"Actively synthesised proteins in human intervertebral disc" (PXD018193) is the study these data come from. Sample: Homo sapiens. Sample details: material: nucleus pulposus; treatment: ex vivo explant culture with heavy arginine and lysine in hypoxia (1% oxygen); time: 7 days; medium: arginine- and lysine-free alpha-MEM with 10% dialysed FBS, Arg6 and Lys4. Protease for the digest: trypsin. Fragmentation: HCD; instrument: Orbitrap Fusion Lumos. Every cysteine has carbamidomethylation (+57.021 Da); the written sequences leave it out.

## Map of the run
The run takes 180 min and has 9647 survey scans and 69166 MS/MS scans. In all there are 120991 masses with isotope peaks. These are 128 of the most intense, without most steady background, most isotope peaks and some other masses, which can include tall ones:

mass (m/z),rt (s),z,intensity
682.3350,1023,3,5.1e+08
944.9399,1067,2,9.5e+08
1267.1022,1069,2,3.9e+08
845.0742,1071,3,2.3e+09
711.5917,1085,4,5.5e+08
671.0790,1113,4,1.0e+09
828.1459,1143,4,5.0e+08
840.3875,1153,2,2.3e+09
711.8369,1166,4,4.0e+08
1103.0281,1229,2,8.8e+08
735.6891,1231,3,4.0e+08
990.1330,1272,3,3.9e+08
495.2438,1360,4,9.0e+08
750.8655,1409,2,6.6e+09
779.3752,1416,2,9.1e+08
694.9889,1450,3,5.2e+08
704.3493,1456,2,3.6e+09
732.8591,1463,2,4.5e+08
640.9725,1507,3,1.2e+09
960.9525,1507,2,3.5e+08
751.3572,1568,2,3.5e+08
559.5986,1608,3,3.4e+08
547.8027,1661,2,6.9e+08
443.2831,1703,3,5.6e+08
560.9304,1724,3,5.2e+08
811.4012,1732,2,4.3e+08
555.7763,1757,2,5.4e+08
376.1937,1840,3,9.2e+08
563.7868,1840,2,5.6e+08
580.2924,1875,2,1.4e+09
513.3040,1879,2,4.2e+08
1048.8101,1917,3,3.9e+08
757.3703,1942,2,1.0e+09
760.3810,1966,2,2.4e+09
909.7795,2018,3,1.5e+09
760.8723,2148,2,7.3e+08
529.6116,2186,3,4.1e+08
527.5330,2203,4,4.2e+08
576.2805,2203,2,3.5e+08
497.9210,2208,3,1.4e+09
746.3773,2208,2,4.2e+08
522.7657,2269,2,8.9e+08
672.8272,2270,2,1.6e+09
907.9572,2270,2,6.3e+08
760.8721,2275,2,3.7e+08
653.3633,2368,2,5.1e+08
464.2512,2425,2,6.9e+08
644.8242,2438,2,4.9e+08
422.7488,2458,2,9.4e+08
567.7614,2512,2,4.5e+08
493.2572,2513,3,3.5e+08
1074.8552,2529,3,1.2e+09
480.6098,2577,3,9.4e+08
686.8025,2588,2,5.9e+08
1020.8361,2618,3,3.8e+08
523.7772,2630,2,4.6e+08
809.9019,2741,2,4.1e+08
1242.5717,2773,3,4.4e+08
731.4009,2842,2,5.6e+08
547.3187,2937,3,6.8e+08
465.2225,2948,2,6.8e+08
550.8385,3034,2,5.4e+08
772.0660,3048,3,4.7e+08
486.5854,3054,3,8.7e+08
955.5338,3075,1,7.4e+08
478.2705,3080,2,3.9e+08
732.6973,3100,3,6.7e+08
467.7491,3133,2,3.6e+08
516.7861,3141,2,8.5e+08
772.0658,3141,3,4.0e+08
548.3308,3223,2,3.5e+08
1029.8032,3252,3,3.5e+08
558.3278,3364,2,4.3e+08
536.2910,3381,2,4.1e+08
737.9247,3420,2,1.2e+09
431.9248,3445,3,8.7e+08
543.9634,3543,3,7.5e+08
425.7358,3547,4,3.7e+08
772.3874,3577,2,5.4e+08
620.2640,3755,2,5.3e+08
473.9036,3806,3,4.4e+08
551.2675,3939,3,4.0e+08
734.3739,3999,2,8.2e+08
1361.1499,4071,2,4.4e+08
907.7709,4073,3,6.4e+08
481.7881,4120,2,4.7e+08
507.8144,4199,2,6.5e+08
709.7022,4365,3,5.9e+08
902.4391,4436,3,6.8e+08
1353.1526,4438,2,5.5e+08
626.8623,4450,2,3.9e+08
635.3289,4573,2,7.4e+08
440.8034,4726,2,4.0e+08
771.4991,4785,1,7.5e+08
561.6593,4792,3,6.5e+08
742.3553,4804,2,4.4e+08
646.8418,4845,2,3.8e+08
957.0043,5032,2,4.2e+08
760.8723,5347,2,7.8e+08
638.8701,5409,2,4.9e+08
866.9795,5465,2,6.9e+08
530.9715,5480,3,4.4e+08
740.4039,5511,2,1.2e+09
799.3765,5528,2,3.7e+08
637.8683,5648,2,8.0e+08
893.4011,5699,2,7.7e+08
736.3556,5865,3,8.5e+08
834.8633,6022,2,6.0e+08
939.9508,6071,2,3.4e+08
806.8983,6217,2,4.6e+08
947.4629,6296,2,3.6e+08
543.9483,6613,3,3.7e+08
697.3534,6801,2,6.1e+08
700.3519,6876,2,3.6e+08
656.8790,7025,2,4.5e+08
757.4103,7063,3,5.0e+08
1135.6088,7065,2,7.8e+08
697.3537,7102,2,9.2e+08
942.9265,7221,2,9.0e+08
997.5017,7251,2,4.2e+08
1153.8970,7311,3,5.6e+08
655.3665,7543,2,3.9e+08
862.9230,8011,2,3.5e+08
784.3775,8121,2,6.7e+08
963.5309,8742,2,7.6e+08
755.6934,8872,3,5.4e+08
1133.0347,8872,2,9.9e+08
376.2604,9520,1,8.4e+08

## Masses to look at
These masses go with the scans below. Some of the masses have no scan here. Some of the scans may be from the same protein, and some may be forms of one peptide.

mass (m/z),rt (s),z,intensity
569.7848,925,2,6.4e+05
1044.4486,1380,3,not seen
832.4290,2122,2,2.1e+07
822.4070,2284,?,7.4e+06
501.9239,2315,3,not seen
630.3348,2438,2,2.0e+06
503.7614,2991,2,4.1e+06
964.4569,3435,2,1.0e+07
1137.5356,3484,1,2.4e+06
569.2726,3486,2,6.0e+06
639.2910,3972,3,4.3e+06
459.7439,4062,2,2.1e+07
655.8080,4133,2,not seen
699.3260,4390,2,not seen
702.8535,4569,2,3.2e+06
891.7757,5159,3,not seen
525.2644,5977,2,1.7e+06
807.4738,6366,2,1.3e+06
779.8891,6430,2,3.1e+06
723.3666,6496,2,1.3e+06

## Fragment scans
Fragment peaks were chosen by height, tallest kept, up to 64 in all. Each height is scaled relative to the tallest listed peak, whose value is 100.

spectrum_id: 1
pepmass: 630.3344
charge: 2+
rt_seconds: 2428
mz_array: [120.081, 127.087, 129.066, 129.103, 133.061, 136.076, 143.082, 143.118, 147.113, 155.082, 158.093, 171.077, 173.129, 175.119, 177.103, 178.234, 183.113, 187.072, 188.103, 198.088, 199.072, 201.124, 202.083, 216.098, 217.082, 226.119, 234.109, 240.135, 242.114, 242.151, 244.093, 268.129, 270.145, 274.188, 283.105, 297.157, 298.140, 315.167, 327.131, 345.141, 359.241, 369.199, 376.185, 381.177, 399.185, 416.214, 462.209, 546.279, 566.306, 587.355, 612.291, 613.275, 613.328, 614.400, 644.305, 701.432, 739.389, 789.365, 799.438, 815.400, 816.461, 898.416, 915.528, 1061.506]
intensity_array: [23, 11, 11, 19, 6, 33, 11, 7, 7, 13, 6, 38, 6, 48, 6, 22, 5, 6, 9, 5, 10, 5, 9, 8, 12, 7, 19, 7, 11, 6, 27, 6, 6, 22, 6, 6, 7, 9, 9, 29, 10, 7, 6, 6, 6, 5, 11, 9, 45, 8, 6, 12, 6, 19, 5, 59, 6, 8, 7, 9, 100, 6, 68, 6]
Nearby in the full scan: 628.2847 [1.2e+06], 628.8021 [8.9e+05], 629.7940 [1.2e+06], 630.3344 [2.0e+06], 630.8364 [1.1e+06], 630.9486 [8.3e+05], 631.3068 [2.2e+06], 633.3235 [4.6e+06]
Fragment assignments: 816.461 = y(8), 915.528 = y(9), 701.432 = y(7), 175.119 = y(1), 345.141 = b(3), 614.400 = y(6), 217.082 = b(2), 199.072 = b(2)-H2O, 202.083 = int. SGG, 327.131 = b(3)-H2O, 799.438 = y(8)-NH3, 158.093 = y(1)-NH3
First choice: TN[+0.9840]QVN[+0.9840]SGGVLLR
Confidence: 75%
Competing matches: TNQ[+0.9840]VN[+0.9840]SGGVLLR [25%]

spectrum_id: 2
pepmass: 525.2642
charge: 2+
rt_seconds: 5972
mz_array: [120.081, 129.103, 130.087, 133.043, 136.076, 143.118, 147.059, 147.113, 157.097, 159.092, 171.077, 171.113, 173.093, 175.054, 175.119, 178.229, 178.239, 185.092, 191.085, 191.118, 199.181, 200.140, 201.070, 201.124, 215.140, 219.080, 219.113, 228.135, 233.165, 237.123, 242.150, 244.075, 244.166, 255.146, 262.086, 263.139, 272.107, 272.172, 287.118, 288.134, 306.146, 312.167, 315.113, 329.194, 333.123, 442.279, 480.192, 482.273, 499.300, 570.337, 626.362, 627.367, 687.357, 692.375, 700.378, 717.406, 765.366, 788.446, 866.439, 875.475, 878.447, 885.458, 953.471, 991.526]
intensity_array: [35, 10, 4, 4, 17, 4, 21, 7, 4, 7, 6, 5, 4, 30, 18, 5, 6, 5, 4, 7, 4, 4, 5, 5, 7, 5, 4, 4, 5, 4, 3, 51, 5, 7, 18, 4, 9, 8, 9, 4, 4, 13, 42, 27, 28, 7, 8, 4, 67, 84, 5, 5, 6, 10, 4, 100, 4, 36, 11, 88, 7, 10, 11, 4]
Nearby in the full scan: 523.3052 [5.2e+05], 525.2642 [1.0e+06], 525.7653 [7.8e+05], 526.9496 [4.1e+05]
Fragment assignments: 717.406 = y(7), 875.475 = y(9), 570.337 = y(6), 499.300 = y(5), 244.075 = b(2)-H2O, 315.113 = b(3)-H2O, 788.446 = y(8), 120.081 = F immonium, 175.054 = b(1), 333.123 = b(3), 329.194 = y(3), 147.059 = a(1), 262.086 = b(2), 175.119 = y(1), 312.167 = y(3)-NH3, 272.172 = y(2), 480.192 = b(4), 442.279 = y(4), 191.118 = int. AF-CO, 255.146 = y(2)-NH3, 171.113 = int. GL, 143.118 = int. GL-CO, 228.135 = int. GLG, 482.273 = y(5)-NH3, 219.113 = int. AF, 306.146 = int. SAF, 288.134 = int. SAF-H2O, 700.378 = y(7)-NH3, 242.150 = int. AGL
First choice: [+43.0058]-MSAFAGLGPR
Confidence: 90%

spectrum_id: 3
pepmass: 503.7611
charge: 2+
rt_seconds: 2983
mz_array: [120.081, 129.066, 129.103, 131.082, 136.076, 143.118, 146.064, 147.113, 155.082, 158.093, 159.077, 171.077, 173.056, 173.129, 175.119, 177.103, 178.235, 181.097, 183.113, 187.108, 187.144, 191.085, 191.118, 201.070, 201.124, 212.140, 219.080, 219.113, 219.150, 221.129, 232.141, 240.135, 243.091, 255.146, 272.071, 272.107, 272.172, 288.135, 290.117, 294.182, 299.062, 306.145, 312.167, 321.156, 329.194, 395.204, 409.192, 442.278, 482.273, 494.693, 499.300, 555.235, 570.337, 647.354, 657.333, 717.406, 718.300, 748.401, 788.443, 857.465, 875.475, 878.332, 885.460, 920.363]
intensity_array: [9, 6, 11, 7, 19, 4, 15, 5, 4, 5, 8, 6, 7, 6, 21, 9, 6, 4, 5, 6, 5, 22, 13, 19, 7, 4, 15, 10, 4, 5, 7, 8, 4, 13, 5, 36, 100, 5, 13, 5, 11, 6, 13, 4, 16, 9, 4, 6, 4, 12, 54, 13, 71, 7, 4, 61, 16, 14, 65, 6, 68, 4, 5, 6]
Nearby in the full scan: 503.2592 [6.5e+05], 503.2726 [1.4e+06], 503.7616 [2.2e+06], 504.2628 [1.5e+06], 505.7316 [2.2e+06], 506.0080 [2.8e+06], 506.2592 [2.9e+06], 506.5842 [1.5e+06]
Relative to scan 2, the neutral mass is about 43.01 Da lighter. Recurring here: that scan's y(2), y(3), y(4), y(5), y(6), y(7), y(8) and y(9). Shifted by that mass: scan 2's b(2) to 219.080, b(3) to 290.117.
Fragment assignments: 272.172 = y(2), 570.337 = y(6), 875.475 = y(9), 788.443 = y(8), 717.406 = y(7), 499.300 = y(5), 272.107 = b(3)-H2O, 191.085 = a(2), 175.119 = y(1), 201.070 = b(2)-H2O, 329.194 = y(3), 219.080 = b(2), 290.117 = b(3), 191.118 = int. AF-CO, 312.167 = y(3)-NH3, 255.146 = y(2)-NH3, 219.113 = int. AF, 120.081 = F immonium, 159.077 = int. SA, 131.082 = int. SA-CO, 442.278 = y(4), 306.145 = int. SAF, 129.066 = int. AG, 857.465 = y(9)-H2O, 288.135 = int. SAF-H2O, 158.093 = y(1)-NH3, 482.273 = y(5)-NH3, 155.082 = int. GP
First choice: MSAFAGLGPR
Confidence: 99%

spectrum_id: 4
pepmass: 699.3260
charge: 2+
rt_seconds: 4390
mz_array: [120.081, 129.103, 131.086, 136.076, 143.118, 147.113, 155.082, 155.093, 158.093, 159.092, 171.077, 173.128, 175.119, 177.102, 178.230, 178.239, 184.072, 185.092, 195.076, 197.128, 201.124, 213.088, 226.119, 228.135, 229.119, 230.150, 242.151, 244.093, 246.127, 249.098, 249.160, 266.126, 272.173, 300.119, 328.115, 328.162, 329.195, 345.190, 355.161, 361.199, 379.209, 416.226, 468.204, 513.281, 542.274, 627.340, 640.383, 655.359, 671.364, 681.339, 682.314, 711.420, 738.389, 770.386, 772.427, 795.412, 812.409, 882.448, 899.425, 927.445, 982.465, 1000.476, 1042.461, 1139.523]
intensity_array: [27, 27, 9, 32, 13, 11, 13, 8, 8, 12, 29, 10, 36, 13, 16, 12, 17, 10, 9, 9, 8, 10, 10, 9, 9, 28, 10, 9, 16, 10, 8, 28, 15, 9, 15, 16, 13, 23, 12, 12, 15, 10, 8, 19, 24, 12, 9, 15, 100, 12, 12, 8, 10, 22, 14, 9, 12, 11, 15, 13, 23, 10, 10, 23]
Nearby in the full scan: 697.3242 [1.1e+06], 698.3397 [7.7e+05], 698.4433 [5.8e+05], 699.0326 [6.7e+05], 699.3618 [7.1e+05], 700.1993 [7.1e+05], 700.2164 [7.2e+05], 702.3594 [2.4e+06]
Fragment assignments: 175.119 = y(1), 513.281 = y(5), 272.173 = y(2), 329.195 = y(3), 882.448 = y(10), 416.226 = y(4), 738.389 = y(8), 795.412 = y(9), 158.093 = y(1)-NH3
First choice: SGDQGASGPAGPSGPR
Confidence: 90%

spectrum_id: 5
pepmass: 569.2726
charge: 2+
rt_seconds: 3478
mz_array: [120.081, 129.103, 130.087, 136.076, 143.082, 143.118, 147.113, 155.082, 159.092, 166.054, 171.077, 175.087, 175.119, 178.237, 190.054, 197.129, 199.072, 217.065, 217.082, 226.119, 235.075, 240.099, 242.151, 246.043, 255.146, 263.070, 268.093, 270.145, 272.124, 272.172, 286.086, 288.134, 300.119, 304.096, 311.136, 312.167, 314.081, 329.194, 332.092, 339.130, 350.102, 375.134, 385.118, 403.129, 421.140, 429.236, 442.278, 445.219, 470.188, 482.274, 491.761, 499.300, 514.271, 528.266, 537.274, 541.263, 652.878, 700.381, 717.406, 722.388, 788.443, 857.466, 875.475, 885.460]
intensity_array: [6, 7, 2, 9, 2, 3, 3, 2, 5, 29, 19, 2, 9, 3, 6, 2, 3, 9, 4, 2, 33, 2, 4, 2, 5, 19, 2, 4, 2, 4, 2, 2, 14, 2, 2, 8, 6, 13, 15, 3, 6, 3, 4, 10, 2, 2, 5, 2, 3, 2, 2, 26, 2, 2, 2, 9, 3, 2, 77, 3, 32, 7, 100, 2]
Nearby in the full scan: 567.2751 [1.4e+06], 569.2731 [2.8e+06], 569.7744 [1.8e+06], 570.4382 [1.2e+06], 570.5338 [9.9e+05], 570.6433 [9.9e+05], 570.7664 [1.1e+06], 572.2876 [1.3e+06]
Compared with scan 3, the neutral mass is about 131.02 Da heavier. Recurring here: scan 3's y(1), y(2), y(3), y(4), y(5), y(7), y(8) and y(9). Shifted by that mass: that scan's b(2) to 350.102 (b(3) here), b(3) to 421.140 (b(4) here).
Fragment assignments: 875.475 = y(9), 717.406 = y(7), 235.075 = a(2), 788.443 = y(8), 499.300 = y(5), 263.070 = b(2), 332.092 = b(3)-H2O, 329.194 = y(3), 403.129 = b(4)-H2O, 175.119 = y(1), 312.167 = y(3)-NH3, 857.466 = y(9)-H2O, 350.102 = b(3), 120.081 = F immonium, 255.146 = y(2)-NH3, 442.278 = y(4), 272.172 = y(2), 242.151 = int. AGL, 199.072 = b(2)-CH4SO, 537.274 = parent-CH4SO^2+, 421.140 = b(4), 429.236 = y(9)-H2O^2+, 155.082 = int. GP, 482.274 = y(5)-NH3, 700.381 = y(7)-NH3
First choice: DM[+15.9949]SAFAGLGPR
Confidence: 99%

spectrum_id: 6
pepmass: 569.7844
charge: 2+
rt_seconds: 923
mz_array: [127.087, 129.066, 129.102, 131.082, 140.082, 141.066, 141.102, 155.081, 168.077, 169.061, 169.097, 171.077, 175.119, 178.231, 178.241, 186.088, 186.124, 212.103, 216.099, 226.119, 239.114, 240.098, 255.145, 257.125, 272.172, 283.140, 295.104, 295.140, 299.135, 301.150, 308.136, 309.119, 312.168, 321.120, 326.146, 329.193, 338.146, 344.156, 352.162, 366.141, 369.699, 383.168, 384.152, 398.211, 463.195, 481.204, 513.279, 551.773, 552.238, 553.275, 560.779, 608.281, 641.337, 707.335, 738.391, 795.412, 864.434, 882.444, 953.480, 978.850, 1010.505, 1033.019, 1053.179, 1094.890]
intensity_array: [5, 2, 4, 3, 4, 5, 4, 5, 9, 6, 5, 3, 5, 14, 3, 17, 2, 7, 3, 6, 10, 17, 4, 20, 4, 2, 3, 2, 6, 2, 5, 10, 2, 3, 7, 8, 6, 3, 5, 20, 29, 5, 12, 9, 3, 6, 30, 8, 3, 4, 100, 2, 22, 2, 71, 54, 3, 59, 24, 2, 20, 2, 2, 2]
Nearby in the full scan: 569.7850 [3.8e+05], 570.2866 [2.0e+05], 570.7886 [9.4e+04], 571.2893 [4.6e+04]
Compared with scan 4, the neutral mass is about 259.08 Da lighter. Recurring here: scan 4's y(1), y(2), y(3), y(5), y(8), y(9) and y(10).
Fragment assignments: 560.779 = parent-H2O^2+, 738.391 = y(8), 882.444 = y(10), 795.412 = y(9), 513.279 = y(5), 369.699 = y(8)^2+, 953.480 = y(11), 641.337 = y(7), 1010.505 = y(12), 257.125 = b(3), 240.098 = b(3)-NH3, 186.088 = b(2), 384.152 = b(5)-NH3, 239.114 = b(3)-H2O, 168.077 = b(2)-H2O, 398.211 = y(9)^2+, 329.193 = y(3), 326.146 = b(4)-H2O, 226.119 = int. GPA, 299.135 = int. GPSG, 169.061 = b(2)-NH3, 481.204 = b(6)-NH3, 383.168 = b(5)-H2O, 175.119 = y(1), 155.081 = int. GP, 169.097 = int. PA, 127.087 = int. GP-CO, 553.275 = y(6)-NH3, 141.102 = int. PA-CO, 272.172 = y(2), 255.145 = y(2)-NH3, 216.099 = int. GAS, 552.238 = b(7)-NH3, 344.156 = b(4), 864.434 = y(10)-H2O, 608.281 = b(8)-H2O, 283.140 = int. GPAG, 129.066 = int. GA, 312.168 = y(3)-NH3
First choice: QGASGPAGPSGPR
Confidence: 99%

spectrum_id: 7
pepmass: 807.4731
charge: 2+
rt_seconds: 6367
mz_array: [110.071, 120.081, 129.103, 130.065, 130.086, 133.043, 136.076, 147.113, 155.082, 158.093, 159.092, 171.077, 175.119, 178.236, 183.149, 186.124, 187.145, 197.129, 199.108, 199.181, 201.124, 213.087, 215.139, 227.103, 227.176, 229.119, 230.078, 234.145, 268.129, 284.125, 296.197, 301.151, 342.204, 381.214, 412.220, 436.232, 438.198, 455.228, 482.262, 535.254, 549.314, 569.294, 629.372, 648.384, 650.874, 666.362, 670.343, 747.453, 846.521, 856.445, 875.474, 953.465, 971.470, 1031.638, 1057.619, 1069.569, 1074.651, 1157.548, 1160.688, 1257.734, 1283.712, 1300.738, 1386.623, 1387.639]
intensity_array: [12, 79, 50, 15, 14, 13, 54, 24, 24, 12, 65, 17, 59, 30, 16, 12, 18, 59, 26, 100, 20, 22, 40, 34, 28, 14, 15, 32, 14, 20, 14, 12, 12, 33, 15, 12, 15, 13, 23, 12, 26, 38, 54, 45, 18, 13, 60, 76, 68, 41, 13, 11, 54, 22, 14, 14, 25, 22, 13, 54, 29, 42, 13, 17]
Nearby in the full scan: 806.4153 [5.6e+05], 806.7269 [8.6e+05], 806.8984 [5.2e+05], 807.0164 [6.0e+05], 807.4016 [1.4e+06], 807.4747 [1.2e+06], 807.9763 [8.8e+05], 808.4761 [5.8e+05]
Fragment assignments: 120.081 = F immonium, 747.453 = y(6), 846.521 = y(7), 175.119 = y(1), 197.129 = b(2)-H2O, 648.384 = y(5), 1300.738 = y(11), 215.139 = b(2), 1283.712 = y(11)-NH3, 549.314 = y(4), 1074.651 = y(9), 284.125 = int. PEG, 187.145 = a(2), 650.874 = y(11)^2+, 296.197 = b(3)-H2O, 1057.619 = y(9)-NH3, 455.228 = int. PEGK[+43.0058], 158.093 = y(1)-NH3, 436.232 = y(3)
First choice: ITVPEGK[+43.0058]VVVLNFR
Confidence: 90%

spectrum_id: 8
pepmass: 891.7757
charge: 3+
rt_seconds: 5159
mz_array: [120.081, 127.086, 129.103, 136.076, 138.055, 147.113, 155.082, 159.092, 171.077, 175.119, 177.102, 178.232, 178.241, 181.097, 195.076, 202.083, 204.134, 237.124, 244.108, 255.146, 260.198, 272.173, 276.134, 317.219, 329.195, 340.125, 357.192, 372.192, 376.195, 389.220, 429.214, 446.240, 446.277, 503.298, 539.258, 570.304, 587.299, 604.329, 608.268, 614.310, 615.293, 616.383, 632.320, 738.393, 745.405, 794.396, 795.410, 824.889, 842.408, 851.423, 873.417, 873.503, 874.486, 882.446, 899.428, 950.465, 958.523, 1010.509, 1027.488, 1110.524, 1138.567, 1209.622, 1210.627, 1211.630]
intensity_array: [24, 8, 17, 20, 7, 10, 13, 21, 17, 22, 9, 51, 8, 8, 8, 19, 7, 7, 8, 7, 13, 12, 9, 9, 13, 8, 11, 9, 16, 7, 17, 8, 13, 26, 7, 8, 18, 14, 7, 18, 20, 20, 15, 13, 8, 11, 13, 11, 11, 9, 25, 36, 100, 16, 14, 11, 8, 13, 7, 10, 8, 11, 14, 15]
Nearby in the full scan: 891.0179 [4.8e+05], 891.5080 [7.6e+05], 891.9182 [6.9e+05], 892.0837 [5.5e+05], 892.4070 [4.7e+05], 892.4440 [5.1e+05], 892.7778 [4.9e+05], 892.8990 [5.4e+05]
Against scan 4, the neutral mass is about 1275.67 Da heavier. Recurring here: scan 4's y(1), y(2), y(3), y(8), y(9) and y(10).
Fragment assignments: 873.417 = y(20)^2+, 120.081 = F immonium, 175.119 = y(1), 882.446 = y(10), 1010.509 = y(12), 795.410 = y(9), 329.195 = y(3), 738.393 = y(8), 272.173 = y(2), 824.889 = y(19)^2+, 950.465 = y(22)^2+, 177.102 = a(2), 1138.567 = y(13), 570.304 = y(6), 255.146 = y(2)-NH3
First choice: GFTGLQGLPGPPGPSGDQGASGPAGPSGPR
Confidence: 90%

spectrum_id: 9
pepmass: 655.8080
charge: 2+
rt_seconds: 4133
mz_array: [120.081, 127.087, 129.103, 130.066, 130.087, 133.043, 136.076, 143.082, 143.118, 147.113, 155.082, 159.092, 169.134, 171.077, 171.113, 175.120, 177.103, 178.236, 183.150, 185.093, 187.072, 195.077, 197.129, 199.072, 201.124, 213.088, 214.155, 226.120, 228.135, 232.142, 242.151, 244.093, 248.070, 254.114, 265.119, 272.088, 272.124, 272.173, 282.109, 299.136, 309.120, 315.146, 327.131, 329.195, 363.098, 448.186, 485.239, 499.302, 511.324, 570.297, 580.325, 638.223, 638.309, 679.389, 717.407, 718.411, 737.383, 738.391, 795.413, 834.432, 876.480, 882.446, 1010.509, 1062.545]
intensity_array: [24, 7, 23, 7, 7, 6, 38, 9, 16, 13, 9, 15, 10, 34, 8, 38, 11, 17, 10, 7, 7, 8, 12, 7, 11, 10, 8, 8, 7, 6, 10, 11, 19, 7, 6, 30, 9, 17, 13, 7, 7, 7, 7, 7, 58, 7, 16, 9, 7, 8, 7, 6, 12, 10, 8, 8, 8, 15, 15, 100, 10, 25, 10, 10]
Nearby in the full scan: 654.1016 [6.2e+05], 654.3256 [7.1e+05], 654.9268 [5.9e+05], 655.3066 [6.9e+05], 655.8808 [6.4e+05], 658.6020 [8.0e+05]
Against scan 4, the neutral mass is about 87.04 Da lighter. Shared peaks include that scan's y(1), y(2), y(3), y(8), y(9) and y(10).
Fragment assignments: 175.120 = y(1), 882.446 = y(10), 272.173 = y(2), 738.391 = y(8), 795.413 = y(9), 1010.509 = y(12), 570.297 = y(6), 329.195 = y(3)
First choice: GDQGASGPAGPSGPR
Confidence: 90%

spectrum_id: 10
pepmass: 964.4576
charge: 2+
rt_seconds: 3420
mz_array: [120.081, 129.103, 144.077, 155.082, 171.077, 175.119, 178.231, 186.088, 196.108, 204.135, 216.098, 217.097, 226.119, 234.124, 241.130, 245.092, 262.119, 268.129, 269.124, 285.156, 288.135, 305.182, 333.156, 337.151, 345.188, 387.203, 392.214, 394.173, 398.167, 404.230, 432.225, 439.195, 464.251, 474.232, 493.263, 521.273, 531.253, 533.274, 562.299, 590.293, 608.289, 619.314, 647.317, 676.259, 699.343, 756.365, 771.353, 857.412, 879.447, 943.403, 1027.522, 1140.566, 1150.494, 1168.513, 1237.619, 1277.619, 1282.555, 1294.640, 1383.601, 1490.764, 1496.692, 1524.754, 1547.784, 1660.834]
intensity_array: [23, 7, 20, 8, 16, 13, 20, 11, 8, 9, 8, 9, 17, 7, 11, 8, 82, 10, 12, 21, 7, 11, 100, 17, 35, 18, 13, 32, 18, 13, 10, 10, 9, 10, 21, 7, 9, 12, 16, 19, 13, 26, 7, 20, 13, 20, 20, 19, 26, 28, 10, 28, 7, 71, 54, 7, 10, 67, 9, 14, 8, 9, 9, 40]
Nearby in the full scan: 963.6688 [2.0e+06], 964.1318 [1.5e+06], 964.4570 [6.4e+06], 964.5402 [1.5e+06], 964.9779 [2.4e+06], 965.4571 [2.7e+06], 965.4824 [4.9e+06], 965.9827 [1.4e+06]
Fragment assignments: 333.156 = b(3), 262.119 = b(2), 1168.513 = y(11), 943.403 = y(9), 120.081 = F immonium, 285.156 = int. NAV, 493.263 = y(5), 676.259 = int. PQGDYD, 771.353 = y(7), 398.167 = int. PQGD, 608.289 = y(6), 392.214 = y(4), 404.230 = a(4), 305.182 = y(3), 432.225 = b(4), 1282.555 = y(12), 204.135 = y(2), 1383.601 = y(13), 1496.692 = y(14), 245.092 = b(2)-NH3, 129.103 = y(1)-H2O, 234.124 = a(2), 1150.494 = y(11)-H2O
First choice: FNAVLTNPQGDYDTSTGK
Confidence: 99%

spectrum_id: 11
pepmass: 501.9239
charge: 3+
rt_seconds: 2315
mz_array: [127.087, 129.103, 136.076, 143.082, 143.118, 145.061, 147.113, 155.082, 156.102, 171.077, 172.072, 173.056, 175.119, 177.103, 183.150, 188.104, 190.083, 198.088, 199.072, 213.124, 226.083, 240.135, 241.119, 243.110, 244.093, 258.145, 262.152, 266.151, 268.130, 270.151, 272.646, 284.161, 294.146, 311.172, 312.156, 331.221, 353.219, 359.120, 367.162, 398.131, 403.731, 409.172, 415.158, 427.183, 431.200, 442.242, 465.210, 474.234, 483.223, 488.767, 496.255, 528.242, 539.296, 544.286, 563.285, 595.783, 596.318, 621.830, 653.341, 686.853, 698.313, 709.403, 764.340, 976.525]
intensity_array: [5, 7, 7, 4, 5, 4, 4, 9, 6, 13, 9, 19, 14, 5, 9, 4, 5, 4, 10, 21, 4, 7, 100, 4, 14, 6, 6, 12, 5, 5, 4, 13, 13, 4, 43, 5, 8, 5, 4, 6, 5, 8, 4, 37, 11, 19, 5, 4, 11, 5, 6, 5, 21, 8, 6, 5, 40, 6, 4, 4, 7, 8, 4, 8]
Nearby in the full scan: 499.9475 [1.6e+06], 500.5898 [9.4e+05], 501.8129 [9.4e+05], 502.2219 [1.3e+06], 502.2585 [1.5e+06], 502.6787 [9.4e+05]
Fragment assignments: 596.318 = y(6), 539.296 = y(5), 173.056 = b(2), 442.242 = y(4), 175.119 = y(1), 244.093 = b(3), 284.161 = int. GIP[+15.9949], 976.525 = y(10), 709.403 = y(7), 698.313 = b(8), 398.131 = b(5)-NH3, 270.151 = y(5)^2+, 403.731 = y(8)^2+, 528.242 = b(6), 488.767 = y(10)^2+, 268.130 = int. P[+15.9949]GP, 145.061 = a(2), 243.110 = int. GAN, 415.158 = b(5), 226.083 = b(3)-H2O
First choice: DGANGIP[+15.9949]GPIGPP[+15.9949]GPR
Confidence: 70%
Competing matches: something unlisted [30%]

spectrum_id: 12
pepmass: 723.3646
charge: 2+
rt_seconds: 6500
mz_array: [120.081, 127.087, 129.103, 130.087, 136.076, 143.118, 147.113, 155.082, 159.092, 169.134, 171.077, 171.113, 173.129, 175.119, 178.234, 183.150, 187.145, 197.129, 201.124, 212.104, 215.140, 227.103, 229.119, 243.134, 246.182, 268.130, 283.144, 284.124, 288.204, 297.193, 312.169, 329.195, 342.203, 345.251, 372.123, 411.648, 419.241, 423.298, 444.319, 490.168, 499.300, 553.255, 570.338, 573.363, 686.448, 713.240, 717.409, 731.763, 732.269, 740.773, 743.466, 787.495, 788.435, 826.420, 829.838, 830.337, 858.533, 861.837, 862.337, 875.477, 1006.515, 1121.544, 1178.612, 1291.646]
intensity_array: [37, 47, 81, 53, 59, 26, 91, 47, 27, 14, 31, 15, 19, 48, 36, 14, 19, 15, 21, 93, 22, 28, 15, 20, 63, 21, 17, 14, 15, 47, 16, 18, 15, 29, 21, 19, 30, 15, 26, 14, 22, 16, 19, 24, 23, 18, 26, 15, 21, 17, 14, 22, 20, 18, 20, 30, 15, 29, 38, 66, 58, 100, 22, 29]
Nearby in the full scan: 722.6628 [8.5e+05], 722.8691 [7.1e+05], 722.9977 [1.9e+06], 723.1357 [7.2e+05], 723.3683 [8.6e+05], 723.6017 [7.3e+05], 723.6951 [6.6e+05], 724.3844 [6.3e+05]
Against scan 3, the neutral mass is about 439.21 Da heavier. The peaks in common include that scan's y(1), y(3), y(5), y(6), y(7) and y(9).
Fragment assignments: 1121.544 = y(11), 212.104 = b(3), 875.477 = y(9), 1006.515 = y(10), 175.119 = y(1), 127.087 = a(2), 155.082 = b(2), 120.081 = F immonium, 1291.646 = y(13), 717.409 = y(7), 499.300 = y(5), 570.338 = y(6), 329.195 = y(3), 312.169 = y(3)-NH3
First choice: GPGIDMSAFAGLGPR
Confidence: 99%

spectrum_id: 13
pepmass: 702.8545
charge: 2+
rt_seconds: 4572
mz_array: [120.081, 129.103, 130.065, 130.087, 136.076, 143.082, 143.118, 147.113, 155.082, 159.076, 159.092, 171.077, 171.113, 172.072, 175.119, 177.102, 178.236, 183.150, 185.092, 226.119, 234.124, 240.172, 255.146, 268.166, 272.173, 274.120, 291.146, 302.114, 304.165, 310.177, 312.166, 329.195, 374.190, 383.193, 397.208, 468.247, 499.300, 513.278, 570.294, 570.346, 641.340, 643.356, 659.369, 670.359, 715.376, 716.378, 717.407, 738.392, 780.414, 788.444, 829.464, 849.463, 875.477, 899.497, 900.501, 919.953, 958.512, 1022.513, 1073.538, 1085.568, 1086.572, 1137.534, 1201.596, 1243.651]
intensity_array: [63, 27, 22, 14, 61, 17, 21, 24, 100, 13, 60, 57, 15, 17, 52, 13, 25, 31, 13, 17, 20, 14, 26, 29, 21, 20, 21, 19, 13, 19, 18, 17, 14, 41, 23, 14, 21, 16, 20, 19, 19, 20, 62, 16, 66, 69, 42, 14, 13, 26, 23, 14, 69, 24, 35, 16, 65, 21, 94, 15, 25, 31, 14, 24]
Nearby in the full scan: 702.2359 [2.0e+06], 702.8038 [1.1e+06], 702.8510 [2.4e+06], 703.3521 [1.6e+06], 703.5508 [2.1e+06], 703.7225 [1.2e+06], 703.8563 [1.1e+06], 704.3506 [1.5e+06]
Compared with scan 5, the neutral mass is about 267.16 Da heavier. The peaks in common include that scan's y(1), y(2), y(3), y(5), y(7), y(8) and y(9).
Fragment assignments: 155.082 = b(2), 1073.538 = y(11)-CH4SO, 875.477 = y(9), 958.512 = y(10)-CH4SO, 120.081 = F immonium, 175.119 = y(1), 717.407 = y(7), 383.193 = b(4), 1137.534 = y(11), 268.166 = b(3), 788.444 = y(8), 255.146 = y(2)-NH3, 1243.651 = y(13)-CH4SO, 499.300 = y(5), 1022.513 = y(10), 272.173 = y(2), 312.166 = y(3)-NH3, 329.195 = y(3), 240.172 = a(3)
First choice: PGIDM[+15.9949]SAFAGLGPR
Confidence: 99%

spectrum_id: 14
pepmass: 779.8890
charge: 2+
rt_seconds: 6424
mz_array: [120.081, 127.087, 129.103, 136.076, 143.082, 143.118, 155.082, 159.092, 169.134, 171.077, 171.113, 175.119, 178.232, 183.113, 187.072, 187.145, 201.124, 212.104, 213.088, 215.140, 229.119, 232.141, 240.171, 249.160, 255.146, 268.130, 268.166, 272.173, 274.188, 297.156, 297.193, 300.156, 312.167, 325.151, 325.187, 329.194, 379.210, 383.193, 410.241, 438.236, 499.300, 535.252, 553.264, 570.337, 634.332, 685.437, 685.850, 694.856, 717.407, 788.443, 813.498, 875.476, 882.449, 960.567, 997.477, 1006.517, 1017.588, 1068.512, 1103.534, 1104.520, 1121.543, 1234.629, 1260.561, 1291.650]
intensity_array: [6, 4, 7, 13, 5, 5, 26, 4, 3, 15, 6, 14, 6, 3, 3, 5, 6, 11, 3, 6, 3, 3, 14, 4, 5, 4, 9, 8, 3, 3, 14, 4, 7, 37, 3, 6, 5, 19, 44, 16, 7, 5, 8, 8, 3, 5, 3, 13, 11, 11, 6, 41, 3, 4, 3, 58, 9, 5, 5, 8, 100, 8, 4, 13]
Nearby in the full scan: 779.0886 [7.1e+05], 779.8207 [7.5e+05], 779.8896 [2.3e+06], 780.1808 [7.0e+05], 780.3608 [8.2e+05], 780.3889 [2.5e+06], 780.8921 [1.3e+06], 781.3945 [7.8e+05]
Against scan 13, the neutral mass is about 154.07 Da heavier. Shared peaks include scan 13's y(1), y(2), y(3), y(5), y(7), y(8) and y(9).
Fragment assignments: 1121.543 = y(11), 1006.517 = y(10), 410.241 = a(5), 875.476 = y(9), 325.151 = b(4), 155.082 = int. GP, 383.193 = int. PGID, 438.236 = b(5), 171.077 = b(2), 175.119 = y(1), 1291.650 = y(13), 694.856 = y(14)^2+, 717.407 = y(7), 788.443 = y(8), 212.104 = int. GPG, 268.166 = int. PGI, 1104.520 = y(11)-NH3, 570.337 = y(6), 553.264 = b(6), 1234.629 = y(12), 272.173 = y(2), 499.300 = y(5), 312.167 = y(3)-NH3, 171.113 = int. GI, 329.194 = y(3), 201.124 = int. ID-CO, 120.081 = F immonium, 143.118 = int. GI-CO, 535.252 = b(6)-H2O, 255.146 = y(2)-NH3, 143.082 = a(2), 1103.534 = y(11)-H2O, 268.130 = b(3), 127.087 = int. GP-CO, 229.119 = int. ID, 325.187 = int. GPGI, 297.156 = a(4), 685.850 = y(14)-H2O^2+
First choice: P[+15.9949]GPGIDMSAFAGLGPR
Confidence: 95%

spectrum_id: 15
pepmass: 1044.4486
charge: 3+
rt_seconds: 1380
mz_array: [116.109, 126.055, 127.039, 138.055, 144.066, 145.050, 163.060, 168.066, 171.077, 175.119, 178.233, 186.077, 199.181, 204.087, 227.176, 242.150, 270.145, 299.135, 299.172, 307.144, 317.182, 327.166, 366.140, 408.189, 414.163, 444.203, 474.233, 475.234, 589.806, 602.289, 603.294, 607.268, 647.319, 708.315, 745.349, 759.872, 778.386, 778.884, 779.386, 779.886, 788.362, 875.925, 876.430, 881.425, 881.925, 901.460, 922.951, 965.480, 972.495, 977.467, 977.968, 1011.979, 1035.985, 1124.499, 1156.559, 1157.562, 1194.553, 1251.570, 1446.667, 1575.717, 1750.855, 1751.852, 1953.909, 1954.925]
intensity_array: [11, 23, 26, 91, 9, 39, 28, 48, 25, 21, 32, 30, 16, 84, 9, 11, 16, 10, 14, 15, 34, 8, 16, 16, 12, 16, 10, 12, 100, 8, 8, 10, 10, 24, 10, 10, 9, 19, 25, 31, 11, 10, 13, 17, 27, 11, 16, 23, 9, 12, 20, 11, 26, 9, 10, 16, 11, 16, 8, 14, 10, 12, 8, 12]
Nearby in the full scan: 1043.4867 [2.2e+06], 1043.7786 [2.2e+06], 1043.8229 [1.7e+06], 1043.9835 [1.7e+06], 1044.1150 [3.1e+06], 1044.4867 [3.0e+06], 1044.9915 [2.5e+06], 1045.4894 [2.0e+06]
Fragment assignments: 138.055 = HexNAc fragment, 204.087 = HexNAc, 168.066 = HexNAc-2H2O, 186.077 = HexNAc-H2O, 708.315 = y(5), 977.968 = Y1^2+ M+1, 199.181 = a(2), 366.140 = HexHexNAc, 444.203 = y(3), 307.144 = y(2), 876.430 = Y0^2+ M+1, 977.467 = Y1^2+, 1751.852 = Y0 M+1, 607.268 = y(4), 875.925 = Y0^2+, 1750.855 = Y0, 227.176 = b(2), 144.066 = HexNAc fragment
First choice: LLSTEGSQN[+1378.4757]ITYHCK with an M+2 precursor
Confidence: 90%

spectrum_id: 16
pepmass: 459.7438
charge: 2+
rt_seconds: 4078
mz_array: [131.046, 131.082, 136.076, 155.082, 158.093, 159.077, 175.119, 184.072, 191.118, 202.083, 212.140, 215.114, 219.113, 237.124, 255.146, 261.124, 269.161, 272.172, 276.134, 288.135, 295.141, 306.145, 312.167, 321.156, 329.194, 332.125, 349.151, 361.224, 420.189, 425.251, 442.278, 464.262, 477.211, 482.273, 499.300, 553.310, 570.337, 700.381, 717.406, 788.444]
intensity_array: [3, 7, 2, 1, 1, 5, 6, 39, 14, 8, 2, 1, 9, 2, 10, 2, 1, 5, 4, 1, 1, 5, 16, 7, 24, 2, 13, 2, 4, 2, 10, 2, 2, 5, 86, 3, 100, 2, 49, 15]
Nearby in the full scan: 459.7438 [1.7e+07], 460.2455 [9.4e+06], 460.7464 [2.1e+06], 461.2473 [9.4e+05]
Against scan 2, this peptide measures about 131.04 Da lighter. Shared peaks include scan 2's y(1), y(2), y(3), y(4), y(5), y(6), y(7) and y(8). Moved by the same mass: that scan's b(2) to 131.046 (b(1) here), b(3) to 202.083 (b(2) here), b(4) to 349.151 (b(3) here).
Fragment assignments: 570.337 = y(6), 499.300 = y(5), 717.406 = y(7), 184.072 = b(2)-H2O, 329.194 = y(3), 312.167 = y(3)-NH3, 788.444 = y(8), 191.118 = int. AF-CO, 349.151 = b(3), 442.278 = y(4), 255.146 = y(2)-NH3, 219.113 = int. AF, 202.083 = b(2), 321.156 = a(3), 175.119 = y(1), 272.172 = y(2), 482.273 = y(5)-NH3, 420.189 = b(4), 276.134 = int. FAG, 131.046 = b(1), 553.310 = y(6)-NH3, 425.251 = y(4)-NH3, 477.211 = b(5), 700.381 = y(7)-NH3, 158.093 = y(1)-NH3, 155.082 = int. GP
First choice: [+43.0058]-SAFAGLGPR
Confidence: 90%

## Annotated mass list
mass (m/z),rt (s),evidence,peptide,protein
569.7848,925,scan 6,QGASGPAGPSGPR,COL2A1
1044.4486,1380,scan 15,LLSTEGSQN[+1378.4757]ITYHCK with an M+2 precursor,COL2A1
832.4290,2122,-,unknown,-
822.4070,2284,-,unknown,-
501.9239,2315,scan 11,DGANGIP[+15.9949]GPIGPP[+15.9949]GPR (uncertain),"COL2A1, if the peptide is right"
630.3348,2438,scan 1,TN[+0.9840]QVN[+0.9840]SGGVLLR (site uncertain),C1QC
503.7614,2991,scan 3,MSAFAGLGPR,COL2A1
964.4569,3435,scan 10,FNAVLTNPQGDYDTSTGK,C1QC
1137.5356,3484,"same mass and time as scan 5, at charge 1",DM[+15.9949]SAFAGLGPR,COL2A1
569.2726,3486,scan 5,DM[+15.9949]SAFAGLGPR,COL2A1
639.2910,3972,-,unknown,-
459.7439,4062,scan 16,[+43.0058]-SAFAGLGPR,COL2A1
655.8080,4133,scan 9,GDQGASGPAGPSGPR,COL2A1
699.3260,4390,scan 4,SGDQGASGPAGPSGPR,COL2A1
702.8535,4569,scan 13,PGIDM[+15.9949]SAFAGLGPR,COL2A1
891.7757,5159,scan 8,GFTGLQGLPGPPGPSGDQGASGPAGPSGPR,COL2A1
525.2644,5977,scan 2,[+43.0058]-MSAFAGLGPR,COL2A1
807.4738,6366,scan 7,ITVPEGK[+43.0058]VVVLNFR,PCOLCE2
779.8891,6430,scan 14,P[+15.9949]GPGIDMSAFAGLGPR,COL2A1
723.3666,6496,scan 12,GPGIDMSAFAGLGPR,COL2A1

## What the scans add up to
- Scans 1 and 10: 2 peptides of Complement C1q subcomponent subunit C (C1QC, P02747). These scans cover residues 140-157 and 199-210 of its 245 residues.
- Scans 2, 3, 4, 5, 6, 8, 9, 12, 13, 14, 15 and 16: 11 peptides of Collagen alpha-1(II) chain (COL2A1, P02458). These scans cover residues 1134-1163, 1214-1229 and 1380-1394 of its 1487 residues. Scan 11 may belong here too.